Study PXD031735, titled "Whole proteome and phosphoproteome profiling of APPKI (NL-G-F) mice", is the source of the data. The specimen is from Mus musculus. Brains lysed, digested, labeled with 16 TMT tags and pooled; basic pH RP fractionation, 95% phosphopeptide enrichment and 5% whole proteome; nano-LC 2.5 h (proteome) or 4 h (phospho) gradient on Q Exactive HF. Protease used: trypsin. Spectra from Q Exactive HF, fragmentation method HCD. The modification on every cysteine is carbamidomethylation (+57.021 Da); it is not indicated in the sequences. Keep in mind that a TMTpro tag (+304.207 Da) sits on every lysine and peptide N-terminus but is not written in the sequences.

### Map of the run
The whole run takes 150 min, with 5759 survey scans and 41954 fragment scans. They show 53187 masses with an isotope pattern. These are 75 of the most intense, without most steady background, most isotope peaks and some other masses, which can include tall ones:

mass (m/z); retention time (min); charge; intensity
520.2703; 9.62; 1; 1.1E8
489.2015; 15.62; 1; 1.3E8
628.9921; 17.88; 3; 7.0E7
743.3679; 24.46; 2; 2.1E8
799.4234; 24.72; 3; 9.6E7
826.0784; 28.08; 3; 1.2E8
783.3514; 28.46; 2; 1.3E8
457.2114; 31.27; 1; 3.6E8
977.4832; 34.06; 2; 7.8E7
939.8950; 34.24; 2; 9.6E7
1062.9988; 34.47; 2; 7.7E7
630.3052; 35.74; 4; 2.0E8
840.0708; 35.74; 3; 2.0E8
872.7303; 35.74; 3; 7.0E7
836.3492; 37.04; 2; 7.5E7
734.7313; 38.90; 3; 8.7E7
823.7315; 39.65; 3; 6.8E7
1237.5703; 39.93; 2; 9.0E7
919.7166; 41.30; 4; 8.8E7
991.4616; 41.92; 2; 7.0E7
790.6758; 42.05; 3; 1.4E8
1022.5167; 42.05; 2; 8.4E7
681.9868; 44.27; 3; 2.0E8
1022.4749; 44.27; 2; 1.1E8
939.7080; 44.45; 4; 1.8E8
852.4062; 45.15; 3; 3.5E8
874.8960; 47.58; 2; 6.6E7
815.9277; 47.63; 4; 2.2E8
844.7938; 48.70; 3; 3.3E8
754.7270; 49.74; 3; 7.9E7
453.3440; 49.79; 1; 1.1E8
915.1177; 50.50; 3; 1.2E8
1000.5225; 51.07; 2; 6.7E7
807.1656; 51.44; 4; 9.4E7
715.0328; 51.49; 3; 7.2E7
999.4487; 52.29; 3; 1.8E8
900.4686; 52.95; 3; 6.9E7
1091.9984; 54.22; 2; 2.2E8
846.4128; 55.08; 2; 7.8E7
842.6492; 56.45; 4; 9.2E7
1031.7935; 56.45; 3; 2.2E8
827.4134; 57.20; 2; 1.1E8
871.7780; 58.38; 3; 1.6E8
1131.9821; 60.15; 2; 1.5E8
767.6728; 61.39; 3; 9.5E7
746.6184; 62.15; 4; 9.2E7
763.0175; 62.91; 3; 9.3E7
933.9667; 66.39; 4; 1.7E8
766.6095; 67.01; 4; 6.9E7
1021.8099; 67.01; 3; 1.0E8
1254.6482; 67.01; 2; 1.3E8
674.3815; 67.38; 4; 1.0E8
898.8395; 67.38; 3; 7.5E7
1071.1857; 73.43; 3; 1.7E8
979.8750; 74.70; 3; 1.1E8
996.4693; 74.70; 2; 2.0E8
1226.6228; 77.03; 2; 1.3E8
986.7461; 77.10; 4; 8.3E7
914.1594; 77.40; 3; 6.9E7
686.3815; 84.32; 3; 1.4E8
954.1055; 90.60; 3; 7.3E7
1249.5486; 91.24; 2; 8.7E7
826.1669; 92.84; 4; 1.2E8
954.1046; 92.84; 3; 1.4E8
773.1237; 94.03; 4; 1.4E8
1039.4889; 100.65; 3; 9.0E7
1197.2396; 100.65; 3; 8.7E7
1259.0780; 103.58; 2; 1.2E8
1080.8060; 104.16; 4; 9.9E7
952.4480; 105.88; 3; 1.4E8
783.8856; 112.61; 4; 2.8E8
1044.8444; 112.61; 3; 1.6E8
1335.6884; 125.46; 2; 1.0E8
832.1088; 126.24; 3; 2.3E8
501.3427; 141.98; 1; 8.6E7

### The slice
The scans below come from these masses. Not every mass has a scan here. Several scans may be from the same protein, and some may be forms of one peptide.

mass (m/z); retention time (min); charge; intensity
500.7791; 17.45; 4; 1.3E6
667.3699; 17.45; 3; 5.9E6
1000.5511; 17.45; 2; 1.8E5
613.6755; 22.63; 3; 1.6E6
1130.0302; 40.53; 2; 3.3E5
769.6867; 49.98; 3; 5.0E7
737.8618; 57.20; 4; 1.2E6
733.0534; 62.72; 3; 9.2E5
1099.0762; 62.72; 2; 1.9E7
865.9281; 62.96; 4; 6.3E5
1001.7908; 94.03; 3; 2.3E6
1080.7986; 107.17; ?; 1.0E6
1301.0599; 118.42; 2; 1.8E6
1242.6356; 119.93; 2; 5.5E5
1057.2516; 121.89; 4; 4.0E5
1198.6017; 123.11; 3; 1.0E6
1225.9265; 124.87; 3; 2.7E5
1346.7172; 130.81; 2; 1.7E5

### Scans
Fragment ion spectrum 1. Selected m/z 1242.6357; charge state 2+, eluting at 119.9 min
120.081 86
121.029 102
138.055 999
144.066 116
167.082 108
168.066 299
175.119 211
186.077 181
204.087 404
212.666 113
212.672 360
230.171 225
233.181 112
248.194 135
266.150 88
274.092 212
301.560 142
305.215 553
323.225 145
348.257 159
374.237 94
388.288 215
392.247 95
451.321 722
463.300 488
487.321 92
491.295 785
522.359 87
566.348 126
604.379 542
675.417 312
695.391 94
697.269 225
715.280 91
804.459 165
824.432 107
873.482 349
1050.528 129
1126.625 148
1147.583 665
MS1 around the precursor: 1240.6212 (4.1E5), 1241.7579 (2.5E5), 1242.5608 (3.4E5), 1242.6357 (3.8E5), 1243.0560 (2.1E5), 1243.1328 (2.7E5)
Annotated peaks: y1 +K at 451.321 | y2 +D at 566.348 | y3 +E at 695.391 | y4 +E at 824.432 | y6 +PE at 1050.528 | y7 +P at 1147.583 | b1 +W at 491.295 | b2 +L at 604.379 | b3 +A at 675.417 | b4 +E at 804.459 | b5-H3PO4 at 873.482 | b8-H3PO4 at 1126.625 | a1 at 463.300 | int(PPEEED) at 697.269 | tag ion at 305.215
Peptide: WLAES(+79.97)PVGLPPEEEDK [near certain, 99%]

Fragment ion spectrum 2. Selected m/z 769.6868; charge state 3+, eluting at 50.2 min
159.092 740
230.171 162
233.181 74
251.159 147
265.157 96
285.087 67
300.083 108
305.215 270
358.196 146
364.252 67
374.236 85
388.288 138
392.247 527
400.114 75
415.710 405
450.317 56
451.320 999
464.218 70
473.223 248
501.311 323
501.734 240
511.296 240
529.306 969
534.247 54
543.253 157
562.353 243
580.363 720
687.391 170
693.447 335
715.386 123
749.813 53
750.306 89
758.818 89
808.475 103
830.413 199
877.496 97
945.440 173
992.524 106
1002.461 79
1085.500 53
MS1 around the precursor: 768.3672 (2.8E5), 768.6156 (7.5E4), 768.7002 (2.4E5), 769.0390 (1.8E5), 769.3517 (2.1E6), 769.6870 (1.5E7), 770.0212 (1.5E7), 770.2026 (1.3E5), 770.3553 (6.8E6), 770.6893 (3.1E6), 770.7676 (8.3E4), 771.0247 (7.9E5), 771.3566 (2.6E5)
Annotated peaks: y1 +K at 451.320 | y2 +E at 580.363 | y3 +L at 693.447 | y4 +D at 808.475 | b1 +S at 392.247 | b2 +H at 529.306 | b2++ at 265.157 | b3 +W at 715.386 | b3++ at 358.196 | b4 +D at 830.413 | b4++ at 415.710 | b5 +D at 945.440 | b5++ at 473.223 | b6 +G at 1002.461 | b6++ at 501.734 | y2-H2O at 562.353 | y5-H3PO4 at 877.496 | y6-H3PO4 at 992.524 | b2-H2O at 511.296 | b5-H2O++ at 464.218 | b7-H2O at 1085.500 | b7-H2O++ at 543.253 | b11-H3PO4++ at 758.818 | a1 at 364.252 | a2 at 501.311 | a3 at 687.391 | imm. W at 159.092 | tag ion at 305.215
Peptide: SHWDDGTNDS(+79.97)DLEK [toss-up, 55%] or SHWDDGT(+79.97)NDSDLEK [toss-up, 40%]
The fragments leave the site open.

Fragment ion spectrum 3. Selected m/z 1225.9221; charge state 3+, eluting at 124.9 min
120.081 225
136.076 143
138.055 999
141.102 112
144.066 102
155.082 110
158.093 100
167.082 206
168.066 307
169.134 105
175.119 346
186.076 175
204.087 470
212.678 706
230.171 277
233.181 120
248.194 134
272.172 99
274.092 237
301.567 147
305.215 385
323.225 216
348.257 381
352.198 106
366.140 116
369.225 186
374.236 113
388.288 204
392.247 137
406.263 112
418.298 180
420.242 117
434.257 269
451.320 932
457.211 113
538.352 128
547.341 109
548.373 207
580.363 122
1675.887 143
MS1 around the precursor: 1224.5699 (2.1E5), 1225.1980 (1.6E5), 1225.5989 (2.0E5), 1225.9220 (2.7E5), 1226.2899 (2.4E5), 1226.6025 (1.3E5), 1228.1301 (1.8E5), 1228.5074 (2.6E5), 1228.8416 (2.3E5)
Annotated peaks: y1 +R at 175.119 | y2 +P at 272.172 | y3 +P at 369.225 | b1 +E at 434.257 | b2 +L at 547.341 | y1-NH3 at 158.093 | y3-NH3 at 352.198 | a1 at 406.263 | imm. F at 120.081 | imm. Y at 136.076 | tag ion at 305.215
Peptide: ELSSAVS(+79.97)PPNLHSDTPTFSYAS(+79.97)LAGPTIPPR as its M+2 isotope [long shot, 10%] or ELSSAVS(+79.97)PPNLHSDT(+79.97)PTFSYASLAGPTIPPR as its M+2 isotope [long shot, 10%] or ELSSAVS(+79.97)PPNLHSDTPTFSYASLAGPT(+79.97)IPPR as its M+2 isotope [long shot, 5%] or ELS(+79.97)S(+79.97)AVSPPNLHSDTPTFSYASLAGPTIPPR as its M+2 isotope [long shot, 5%]
The fragments leave the site open.

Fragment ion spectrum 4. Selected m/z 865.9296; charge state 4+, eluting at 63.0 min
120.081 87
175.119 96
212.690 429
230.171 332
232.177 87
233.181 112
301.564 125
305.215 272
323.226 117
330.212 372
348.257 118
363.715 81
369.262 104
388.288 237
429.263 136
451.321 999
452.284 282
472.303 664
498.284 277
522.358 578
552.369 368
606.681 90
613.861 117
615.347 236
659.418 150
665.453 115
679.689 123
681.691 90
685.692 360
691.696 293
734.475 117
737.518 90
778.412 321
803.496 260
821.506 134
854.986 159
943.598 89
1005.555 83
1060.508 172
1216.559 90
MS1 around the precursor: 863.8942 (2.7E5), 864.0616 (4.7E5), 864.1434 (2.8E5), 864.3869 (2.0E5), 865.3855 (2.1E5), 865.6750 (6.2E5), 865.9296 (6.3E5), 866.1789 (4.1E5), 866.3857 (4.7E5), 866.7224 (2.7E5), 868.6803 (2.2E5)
Annotated peaks: y1 +K at 451.321 | y2 +T at 552.369 | y3 +L at 665.453 | b1 +K at 737.518 | b1++ at 369.262 | y4-H3PO4 at 734.475 | y5-H3PO4 at 821.506 | b3-H3PO4 at 943.598 | b3-H3PO4++ at 472.303 | b6-H3PO4++ at 613.861 | b12-H3PO4++ at 854.986 | imm. F at 120.081 | tag ion at 305.215
Peptide: KHS(+79.97)PGEITGPGGHFM(+15.99)TSDSS(+79.97)LTK as its M+1 isotope [likely, 70%] or KHS(+79.97)PGEITGPGGHFM(+15.99)TSDS(+79.97)SLTK as its M+1 isotope [long shot, 15%]
The fragments leave the site open.

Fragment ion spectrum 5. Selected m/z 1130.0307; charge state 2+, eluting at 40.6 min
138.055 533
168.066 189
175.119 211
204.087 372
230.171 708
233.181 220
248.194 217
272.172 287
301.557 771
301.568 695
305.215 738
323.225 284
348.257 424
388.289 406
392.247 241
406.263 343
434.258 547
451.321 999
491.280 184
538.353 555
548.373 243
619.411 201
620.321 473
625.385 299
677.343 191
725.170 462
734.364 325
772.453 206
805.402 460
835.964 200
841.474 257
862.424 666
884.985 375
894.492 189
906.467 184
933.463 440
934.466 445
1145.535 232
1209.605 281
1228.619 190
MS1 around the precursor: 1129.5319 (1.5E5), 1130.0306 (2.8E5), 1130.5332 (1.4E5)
Annotated peaks: y1 +K at 451.321 | y2 +S at 538.353 | y3 +S at 625.385 | y4 +F at 772.453 | b1 +E at 434.258 | b2 +G at 491.280 | b3 +E at 620.321 | b4 +G at 677.343 | b5 +G at 734.364 | b6 +A at 805.402 | b7 +G at 862.424 | b8 +A at 933.463 | b10 +PD at 1145.535 | y5-H3PO4 at 841.474 | a1 at 406.263 | tag ion at 305.215 | b8 13C at 934.466
Peptide: EGEGGAGAPDSSS(+79.97)FSSK as its M+1 isotope [likely, 80%] or EGEGGAGAPDS(+79.97)SSFSSK as its M+1 isotope [long shot, 10%] or EGEGGAGAPDSS(+79.97)SFSSK as its M+1 isotope [long shot, 10%]
The fragments leave the site open.

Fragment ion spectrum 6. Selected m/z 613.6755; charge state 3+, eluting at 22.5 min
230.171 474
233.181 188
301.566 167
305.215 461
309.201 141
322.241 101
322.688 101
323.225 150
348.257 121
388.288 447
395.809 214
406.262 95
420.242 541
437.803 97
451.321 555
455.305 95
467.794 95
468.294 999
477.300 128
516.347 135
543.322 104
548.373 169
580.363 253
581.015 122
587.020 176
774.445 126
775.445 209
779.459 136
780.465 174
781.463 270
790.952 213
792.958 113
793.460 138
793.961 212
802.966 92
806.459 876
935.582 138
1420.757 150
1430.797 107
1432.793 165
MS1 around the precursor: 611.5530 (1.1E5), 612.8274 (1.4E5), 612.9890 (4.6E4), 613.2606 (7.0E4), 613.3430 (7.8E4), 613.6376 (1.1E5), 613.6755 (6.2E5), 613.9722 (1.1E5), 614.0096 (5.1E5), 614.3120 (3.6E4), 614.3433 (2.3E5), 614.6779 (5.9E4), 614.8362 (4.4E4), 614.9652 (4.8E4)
Annotated peaks: y1 +K at 451.321 | y2 +E at 580.363 | y4 +PE at 806.459 | b1 +D at 420.242 | b3-H3PO4 at 935.582 | b3-H3PO4++ at 468.294 | precursor-H3PO4+++ at 581.015 | tag ion at 305.215
Peptide: DKT(+79.97)PEEK [likely, 80%]

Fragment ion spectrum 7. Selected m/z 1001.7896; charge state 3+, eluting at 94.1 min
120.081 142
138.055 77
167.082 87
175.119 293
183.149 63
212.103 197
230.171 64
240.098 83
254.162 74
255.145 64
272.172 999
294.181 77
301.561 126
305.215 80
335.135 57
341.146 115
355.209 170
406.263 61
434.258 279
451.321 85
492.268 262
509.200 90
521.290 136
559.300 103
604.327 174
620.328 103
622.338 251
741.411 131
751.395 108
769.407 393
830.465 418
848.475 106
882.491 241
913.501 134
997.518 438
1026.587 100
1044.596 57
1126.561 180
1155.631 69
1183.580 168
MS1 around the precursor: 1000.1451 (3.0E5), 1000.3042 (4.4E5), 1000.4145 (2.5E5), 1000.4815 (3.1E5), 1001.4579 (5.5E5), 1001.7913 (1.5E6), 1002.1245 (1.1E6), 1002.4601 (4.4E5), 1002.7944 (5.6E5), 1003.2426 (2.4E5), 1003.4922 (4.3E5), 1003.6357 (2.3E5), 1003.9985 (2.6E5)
Annotated peaks: y1 +R at 175.119 | y2 +P at 272.172 | b1 +E at 434.258 | b2 +S at 521.290 | b3 +T at 622.338 | b4 +F at 769.407 | b5 +L at 882.491 | b6 +D at 997.518 | b7 +E at 1126.561 | b8 +G at 1183.580 | y2-H2O at 254.162 | y2-NH3 at 255.145 | y3-H3PO4 at 355.209 | y4-H3PO4 at 492.268 | y5-H3PO4 at 620.328 | y7-H3PO4 at 830.465 | b3-H2O at 604.327 | b4-H2O at 751.395 | a1 at 406.263 | a4 at 741.411 | int(PN) at 212.103 | int(PNE) at 341.146 | imm. F at 120.081 | tag ion at 305.215
Peptide: ESTFLDEGPNEQEIT(+79.97)PLQHT(+79.97)PR as its M+1 isotope [very likely, 95%]

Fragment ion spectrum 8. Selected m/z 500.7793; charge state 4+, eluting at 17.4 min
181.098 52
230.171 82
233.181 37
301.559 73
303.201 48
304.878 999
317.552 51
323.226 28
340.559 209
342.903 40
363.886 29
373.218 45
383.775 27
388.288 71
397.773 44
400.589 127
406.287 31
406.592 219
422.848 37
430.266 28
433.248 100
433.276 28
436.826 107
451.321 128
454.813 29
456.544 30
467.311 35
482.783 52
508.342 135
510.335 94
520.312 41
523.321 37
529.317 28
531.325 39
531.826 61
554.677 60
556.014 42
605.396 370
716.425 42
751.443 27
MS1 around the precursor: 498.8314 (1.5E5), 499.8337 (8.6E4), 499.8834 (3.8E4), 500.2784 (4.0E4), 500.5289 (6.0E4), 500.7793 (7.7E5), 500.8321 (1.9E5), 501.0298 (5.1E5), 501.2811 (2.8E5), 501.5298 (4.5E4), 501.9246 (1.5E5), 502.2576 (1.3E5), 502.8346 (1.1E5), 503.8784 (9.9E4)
Annotated peaks: y1 +K at 451.321 | y2 +G at 508.342 | y3 +P at 605.396 | y3++ at 303.201 | b2++ +GK at 397.773 | b3+++ +R at 317.552 | b4+++ +S(+79.97) at 373.218 | b3-NH3++ at 467.311 | b4-H3PO4++ at 510.335
Peptide: GKRS(+79.97)PT(+79.97)PGK [near certain, 99%]

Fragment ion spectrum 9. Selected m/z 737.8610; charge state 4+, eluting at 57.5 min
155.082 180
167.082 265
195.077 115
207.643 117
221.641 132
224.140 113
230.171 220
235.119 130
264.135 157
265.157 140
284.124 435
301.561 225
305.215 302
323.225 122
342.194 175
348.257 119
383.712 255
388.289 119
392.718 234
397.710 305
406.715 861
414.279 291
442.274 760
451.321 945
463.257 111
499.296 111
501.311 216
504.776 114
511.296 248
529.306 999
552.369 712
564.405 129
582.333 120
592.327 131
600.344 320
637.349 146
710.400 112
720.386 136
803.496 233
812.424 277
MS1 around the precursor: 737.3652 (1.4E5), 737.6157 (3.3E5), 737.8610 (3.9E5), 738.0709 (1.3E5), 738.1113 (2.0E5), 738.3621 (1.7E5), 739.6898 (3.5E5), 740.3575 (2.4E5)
Annotated peaks: y1 +K at 451.321 | y2 +T at 552.369 | b1 +H at 442.274 | b1++ at 221.641 | b2 +S at 529.306 | b2++ at 265.157 | b4++ +PG at 342.194 | b5 +E at 812.424 | b5++ at 406.715 | b6++ +I at 463.257 | b2-H2O at 511.296 | b5-H2O++ at 397.710 | b7-H3PO4++ at 504.776 | a1 at 414.279 | a2 at 501.311 | int(PG) at 155.082 | int(PGE) at 284.124 | tag ion at 305.215
Peptide: HSPGEIT(+79.97)GPGGHFM(+15.99)TSDSSLTK as its M+1 isotope [likely, 70%] or HSPGEITGPGGHFM(+15.99)TSDS(+79.97)SLTK as its M+1 isotope [long shot, 5%] or HSPGEITGPGGHFM(+15.99)TS(+79.97)DSSLTK as its M+1 isotope [long shot, 5%]
The fragments leave the site open.

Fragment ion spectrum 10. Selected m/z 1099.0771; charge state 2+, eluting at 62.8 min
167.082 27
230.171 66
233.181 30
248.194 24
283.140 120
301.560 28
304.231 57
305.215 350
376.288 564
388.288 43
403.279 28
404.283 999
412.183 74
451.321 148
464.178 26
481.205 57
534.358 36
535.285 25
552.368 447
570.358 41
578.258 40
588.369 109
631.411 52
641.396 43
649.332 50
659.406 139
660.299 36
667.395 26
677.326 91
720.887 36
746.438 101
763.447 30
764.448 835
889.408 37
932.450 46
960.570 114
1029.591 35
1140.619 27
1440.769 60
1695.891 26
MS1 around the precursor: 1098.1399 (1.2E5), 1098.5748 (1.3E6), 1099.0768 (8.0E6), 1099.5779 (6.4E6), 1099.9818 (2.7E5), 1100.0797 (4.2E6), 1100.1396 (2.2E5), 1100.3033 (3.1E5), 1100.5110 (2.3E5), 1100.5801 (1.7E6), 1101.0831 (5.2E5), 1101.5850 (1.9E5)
Annotated peaks: y1 +K at 451.321 | y2 +T at 552.368 | y3 +D at 667.395 | y4 +P at 764.448 | y6 +PV at 960.570 | b1 +V at 404.283 | b3 +PS at 588.369 | b4 +A at 659.406 | y2-H2O at 534.358 | y4-H2O at 746.438 | y7-H3PO4 at 1029.591 | y11-H3PO4 at 1440.769 | y11-H3PO4++ at 720.887 | y14-H3PO4 at 1695.891 | b3-H2O at 570.358 | b4-H2O at 641.396 | a1 at 376.288 | a4 at 631.411 | int(PGQ) at 283.140 | int(PGQE) at 412.183 | tag ion at 305.215
Peptide: VPSAPGQES(+79.97)PVPDTK [near certain, 99%]

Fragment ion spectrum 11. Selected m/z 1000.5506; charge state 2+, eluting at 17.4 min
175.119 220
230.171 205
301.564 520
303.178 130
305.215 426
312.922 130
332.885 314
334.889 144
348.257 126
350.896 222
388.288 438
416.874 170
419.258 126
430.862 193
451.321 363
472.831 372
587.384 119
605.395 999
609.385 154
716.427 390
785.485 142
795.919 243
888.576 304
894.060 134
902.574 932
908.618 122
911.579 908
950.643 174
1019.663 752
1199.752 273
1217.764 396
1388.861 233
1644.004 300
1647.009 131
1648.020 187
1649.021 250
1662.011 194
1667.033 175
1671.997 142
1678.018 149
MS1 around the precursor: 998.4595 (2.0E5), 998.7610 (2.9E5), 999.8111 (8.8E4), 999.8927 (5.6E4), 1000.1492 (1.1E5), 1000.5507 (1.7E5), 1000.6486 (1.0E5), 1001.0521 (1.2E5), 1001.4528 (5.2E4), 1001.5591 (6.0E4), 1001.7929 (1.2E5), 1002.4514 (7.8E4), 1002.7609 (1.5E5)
Annotated peaks: y1 +K at 451.321 | y3 +PG at 605.395 | b3 +GKR at 950.643 | y3-H2O at 587.384 | y5-H3PO4 at 785.485 | b4-H3PO4 at 1019.663 | tag ion at 305.215
Peptide: GKRS(+79.97)PT(+79.97)PGK [near certain, 99%]

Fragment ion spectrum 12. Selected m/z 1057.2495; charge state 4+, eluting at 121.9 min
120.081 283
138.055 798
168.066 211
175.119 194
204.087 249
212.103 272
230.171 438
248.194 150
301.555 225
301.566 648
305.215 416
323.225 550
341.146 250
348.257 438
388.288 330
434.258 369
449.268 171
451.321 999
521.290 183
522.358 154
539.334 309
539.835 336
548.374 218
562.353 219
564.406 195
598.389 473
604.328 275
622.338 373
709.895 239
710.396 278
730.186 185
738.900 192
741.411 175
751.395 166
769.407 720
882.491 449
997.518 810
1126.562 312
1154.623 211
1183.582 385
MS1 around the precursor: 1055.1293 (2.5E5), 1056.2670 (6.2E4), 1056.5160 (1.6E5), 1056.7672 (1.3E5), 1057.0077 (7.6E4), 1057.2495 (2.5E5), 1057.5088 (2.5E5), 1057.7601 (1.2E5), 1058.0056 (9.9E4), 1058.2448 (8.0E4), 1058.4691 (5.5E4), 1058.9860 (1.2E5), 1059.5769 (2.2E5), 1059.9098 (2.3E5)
Annotated peaks: y1 +K at 451.321 | y2 +F at 598.389 | y7 at 1154.623 | b1 +E at 434.258 | b2 +S at 521.290 | b3 +T at 622.338 | b4 +F at 769.407 | b5 +L at 882.491 | b6 +D at 997.518 | b7 +E at 1126.562 | b8 +G at 1183.582 | y10-H3PO4++ at 738.900 | b3-H2O at 604.328 | b4-H2O at 751.395 | a4 at 741.411 | int(PN) at 212.103 | int(PNE) at 341.146 | imm. F at 120.081 | tag ion at 305.215
Peptide: ESTFLDEGPNEQEIT(+79.97)PLQHTPRS(+79.97)PWASDFK as its M+1 isotope [long shot, 35%] or ESTFLDEGPNEQEITPLQHT(+79.97)PRS(+79.97)PWASDFK as its M+1 isotope [long shot, 35%]
The fragments leave the site open.

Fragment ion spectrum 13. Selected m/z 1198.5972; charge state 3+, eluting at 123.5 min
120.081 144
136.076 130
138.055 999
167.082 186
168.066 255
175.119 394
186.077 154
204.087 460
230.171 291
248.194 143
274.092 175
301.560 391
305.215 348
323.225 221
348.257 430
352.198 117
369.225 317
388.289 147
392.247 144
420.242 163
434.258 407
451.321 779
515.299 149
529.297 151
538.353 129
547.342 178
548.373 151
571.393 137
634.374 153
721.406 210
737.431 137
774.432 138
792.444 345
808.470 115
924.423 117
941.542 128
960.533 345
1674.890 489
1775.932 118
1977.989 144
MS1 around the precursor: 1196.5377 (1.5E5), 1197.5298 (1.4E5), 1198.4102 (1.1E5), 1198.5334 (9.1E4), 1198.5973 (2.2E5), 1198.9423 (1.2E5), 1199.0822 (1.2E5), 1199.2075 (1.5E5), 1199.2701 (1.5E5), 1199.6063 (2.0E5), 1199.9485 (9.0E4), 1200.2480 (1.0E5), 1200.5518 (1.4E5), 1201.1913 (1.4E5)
Annotated peaks: y1 +R at 175.119 | y3 +PP at 369.225 | y7 at 737.431 | y8 +A at 808.470 | y16 at 1674.890 | y17 +T at 1775.932 | y19 +SD at 1977.989 | b1 +E at 434.258 | b2 +L at 547.342 | b3 +S at 634.374 | b4 +S at 721.406 | b5 +A at 792.444 | y3-NH3 at 352.198 | b5-H2O at 774.432 | b7-H3PO4 at 960.533 | imm. F at 120.081 | imm. Y at 136.076 | tag ion at 305.215
Peptide: ELSSAVS(+79.97)PPNLHSDTPTFSYASLAGPTIPPR [very likely, 90%]

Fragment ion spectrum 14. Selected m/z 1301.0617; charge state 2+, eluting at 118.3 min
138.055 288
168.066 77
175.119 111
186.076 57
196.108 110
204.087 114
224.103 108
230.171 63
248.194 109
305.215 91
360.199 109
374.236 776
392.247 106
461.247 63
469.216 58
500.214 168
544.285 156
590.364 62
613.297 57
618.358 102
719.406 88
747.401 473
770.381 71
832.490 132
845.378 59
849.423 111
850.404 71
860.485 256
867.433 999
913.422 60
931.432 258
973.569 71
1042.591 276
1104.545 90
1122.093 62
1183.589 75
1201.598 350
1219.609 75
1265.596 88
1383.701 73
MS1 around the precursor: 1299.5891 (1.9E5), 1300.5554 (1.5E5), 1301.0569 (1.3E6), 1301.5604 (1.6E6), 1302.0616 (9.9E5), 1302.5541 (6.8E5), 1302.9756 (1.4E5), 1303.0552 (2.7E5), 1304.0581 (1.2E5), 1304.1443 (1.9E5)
Annotated peaks: y1 +R at 175.119 | y3 +GQ at 360.199 | y4 +T at 461.247 | y8 at 931.432 | b4 at 845.378 | y5-CH4SO at 544.285 | y7-CH4SO at 770.381 | y8-CH4SO at 867.433 | y8-H2O at 913.422 | y12-H3PO4 at 1265.596 | b3-H3PO4 at 618.358 | b4-H3PO4 at 747.401 | b5-H3PO4 at 860.485 | b6-H3PO4 at 973.569 | tag ion at 305.215
Peptide: S(+79.97)PFEIIS(+79.97)PPAS(+79.97)PPEM(+15.99)TGQR [very likely, 95%]

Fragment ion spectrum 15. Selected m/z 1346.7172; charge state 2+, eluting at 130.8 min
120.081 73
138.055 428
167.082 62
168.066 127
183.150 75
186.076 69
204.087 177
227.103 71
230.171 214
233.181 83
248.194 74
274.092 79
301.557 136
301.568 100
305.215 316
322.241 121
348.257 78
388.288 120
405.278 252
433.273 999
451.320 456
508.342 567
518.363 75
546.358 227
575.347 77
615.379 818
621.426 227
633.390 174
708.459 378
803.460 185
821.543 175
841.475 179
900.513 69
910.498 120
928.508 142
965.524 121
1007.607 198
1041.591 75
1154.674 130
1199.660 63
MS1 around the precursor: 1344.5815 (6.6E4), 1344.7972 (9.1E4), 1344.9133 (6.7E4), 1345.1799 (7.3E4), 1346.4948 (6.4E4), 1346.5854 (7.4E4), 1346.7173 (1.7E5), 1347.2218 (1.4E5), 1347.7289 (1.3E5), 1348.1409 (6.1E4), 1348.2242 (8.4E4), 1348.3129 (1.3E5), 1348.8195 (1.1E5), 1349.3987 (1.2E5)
Annotated peaks: y1 +K at 451.320 | y2 +G at 508.342 | y3 +L at 621.426 | y4 +S at 708.459 | y5 +L at 821.543 | y7 +GE at 1007.607 | y8 +F at 1154.674 | b1 +Q at 433.273 | b2 +L at 546.358 | b3-H3PO4 at 615.379 | b5-H3PO4 at 841.475 | b6-H3PO4 at 928.508 | b7-H3PO4 at 1041.591 | b9-H3PO4 at 1199.660 | a1 at 405.278 | a2 at 518.363 | int(PE) at 227.103 | imm. F at 120.081 | tag ion at 305.215
Peptide: QLS(+79.97)PESLGTLQFGELSLGK [likely, 65%] or QLSPES(+79.97)LGTLQFGELSLGK [long shot, 20%]
The fragments leave the site open.

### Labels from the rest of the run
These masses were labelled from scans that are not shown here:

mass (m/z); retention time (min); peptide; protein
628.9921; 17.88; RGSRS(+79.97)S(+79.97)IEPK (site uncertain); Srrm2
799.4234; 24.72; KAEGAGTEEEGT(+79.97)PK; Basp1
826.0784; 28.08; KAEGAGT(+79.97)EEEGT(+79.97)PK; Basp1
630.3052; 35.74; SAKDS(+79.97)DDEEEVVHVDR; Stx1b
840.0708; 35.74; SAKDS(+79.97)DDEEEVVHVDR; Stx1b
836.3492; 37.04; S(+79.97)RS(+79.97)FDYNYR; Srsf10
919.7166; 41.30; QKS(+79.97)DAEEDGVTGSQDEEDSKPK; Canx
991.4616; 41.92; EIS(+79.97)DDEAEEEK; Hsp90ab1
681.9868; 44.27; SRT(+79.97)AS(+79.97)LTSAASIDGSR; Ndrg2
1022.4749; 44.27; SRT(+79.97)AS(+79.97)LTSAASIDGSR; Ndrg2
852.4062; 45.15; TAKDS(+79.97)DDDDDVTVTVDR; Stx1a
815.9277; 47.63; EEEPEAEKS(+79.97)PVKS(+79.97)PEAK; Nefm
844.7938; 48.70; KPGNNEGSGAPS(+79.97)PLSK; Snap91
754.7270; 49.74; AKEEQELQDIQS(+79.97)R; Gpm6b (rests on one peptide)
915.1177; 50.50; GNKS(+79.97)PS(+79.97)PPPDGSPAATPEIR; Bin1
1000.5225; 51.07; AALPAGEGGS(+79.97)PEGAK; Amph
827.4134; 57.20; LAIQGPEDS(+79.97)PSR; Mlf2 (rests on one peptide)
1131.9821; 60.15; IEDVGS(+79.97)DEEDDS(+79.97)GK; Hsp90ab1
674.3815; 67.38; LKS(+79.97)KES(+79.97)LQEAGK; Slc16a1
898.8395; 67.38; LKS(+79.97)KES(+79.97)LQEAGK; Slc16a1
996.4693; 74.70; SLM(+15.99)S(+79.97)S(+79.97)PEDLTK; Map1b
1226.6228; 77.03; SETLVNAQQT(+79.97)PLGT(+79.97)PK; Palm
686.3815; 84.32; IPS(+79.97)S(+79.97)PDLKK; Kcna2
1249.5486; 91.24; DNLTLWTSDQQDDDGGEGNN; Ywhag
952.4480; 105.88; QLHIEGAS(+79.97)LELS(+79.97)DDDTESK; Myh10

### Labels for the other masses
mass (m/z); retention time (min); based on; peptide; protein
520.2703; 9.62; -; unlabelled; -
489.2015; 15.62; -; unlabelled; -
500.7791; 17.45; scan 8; GKRS(+79.97)PT(+79.97)PGK; Map1a
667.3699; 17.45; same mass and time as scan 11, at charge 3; GKRS(+79.97)PT(+79.97)PGK; Map1a
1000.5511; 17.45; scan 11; GKRS(+79.97)PT(+79.97)PGK; Map1a
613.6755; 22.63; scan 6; DKT(+79.97)PEEK (uncertain); Map1a, if the peptide is right
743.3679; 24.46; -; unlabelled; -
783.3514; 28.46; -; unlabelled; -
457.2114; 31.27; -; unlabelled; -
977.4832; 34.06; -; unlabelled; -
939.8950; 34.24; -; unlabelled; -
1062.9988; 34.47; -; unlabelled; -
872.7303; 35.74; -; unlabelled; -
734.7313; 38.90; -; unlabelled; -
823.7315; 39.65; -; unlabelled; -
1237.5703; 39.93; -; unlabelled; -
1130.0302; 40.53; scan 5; EGEGGAGAPDSSS(+79.97)FSSK as its M+1 isotope (site uncertain); Map1a
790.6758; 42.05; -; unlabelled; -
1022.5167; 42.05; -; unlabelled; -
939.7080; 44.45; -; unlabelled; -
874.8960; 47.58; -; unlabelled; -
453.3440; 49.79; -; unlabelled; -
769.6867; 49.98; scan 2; SHWDDGTNDS(+79.97)DLEK (site uncertain); Map1a
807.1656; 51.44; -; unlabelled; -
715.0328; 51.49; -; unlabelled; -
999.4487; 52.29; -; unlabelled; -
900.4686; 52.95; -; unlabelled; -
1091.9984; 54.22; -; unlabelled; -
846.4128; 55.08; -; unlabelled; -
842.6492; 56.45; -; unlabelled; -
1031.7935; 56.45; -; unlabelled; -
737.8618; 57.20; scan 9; HSPGEIT(+79.97)GPGGHFM(+15.99)TSDSSLTK as its M+1 isotope (uncertain); Map1a, if the peptide is right
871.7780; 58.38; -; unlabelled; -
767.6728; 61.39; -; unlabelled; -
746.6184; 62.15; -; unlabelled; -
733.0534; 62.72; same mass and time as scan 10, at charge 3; VPSAPGQES(+79.97)PVPDTK; Map1a
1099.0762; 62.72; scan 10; VPSAPGQES(+79.97)PVPDTK; Map1a
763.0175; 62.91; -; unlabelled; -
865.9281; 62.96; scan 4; KHS(+79.97)PGEITGPGGHFM(+15.99)TSDSS(+79.97)LTK as its M+1 isotope (site uncertain); Map1a
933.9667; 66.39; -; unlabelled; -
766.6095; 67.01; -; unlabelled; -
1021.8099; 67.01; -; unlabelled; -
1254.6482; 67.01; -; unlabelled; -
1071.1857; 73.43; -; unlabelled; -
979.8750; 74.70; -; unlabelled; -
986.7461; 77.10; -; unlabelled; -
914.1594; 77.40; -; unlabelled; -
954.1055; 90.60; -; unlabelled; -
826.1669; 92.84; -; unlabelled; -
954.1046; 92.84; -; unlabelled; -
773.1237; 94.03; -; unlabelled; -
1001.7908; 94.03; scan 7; ESTFLDEGPNEQEIT(+79.97)PLQHT(+79.97)PR as its M+1 isotope; Map1a
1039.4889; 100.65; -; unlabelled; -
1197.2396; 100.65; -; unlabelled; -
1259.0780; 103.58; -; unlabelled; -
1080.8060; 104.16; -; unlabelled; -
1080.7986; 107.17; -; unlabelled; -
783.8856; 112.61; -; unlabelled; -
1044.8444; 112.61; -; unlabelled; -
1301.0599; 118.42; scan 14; S(+79.97)PFEIIS(+79.97)PPAS(+79.97)PPEM(+15.99)TGQR; Map1a
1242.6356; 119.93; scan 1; WLAES(+79.97)PVGLPPEEEDK; Map1a
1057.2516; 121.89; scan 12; ESTFLDEGPNEQEIT(+79.97)PLQHTPRS(+79.97)PWASDFK as its M+1 isotope (only a guess); Map1a, if the peptide is right
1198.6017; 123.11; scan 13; ELSSAVS(+79.97)PPNLHSDTPTFSYASLAGPTIPPR; Map1a
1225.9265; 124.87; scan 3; ELSSAVS(+79.97)PPNLHSDTPTFSYAS(+79.97)LAGPTIPPR as its M+2 isotope (only a guess); Map1a, if the peptide is right
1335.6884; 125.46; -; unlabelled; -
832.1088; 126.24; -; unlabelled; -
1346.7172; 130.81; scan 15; QLS(+79.97)PESLGTLQFGELSLGK (site uncertain); Map1a
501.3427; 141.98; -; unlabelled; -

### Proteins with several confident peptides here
- Scans 1, 2, 4, 5, 7, 8, 10, 11, 13, 14 and 15: 10 peptides of Microtubule-associated protein 1A (Map1a, Q9QYR6). These scans cover residues 1203-1221, 1287-1309, 1698-1719, 1743-1758, 1762-1795, 1888-1904, 1987-2017, 2073-2086 and 2600-2608 of its 2776 residues. Scans 3, 6, 9 and 12 may belong here too.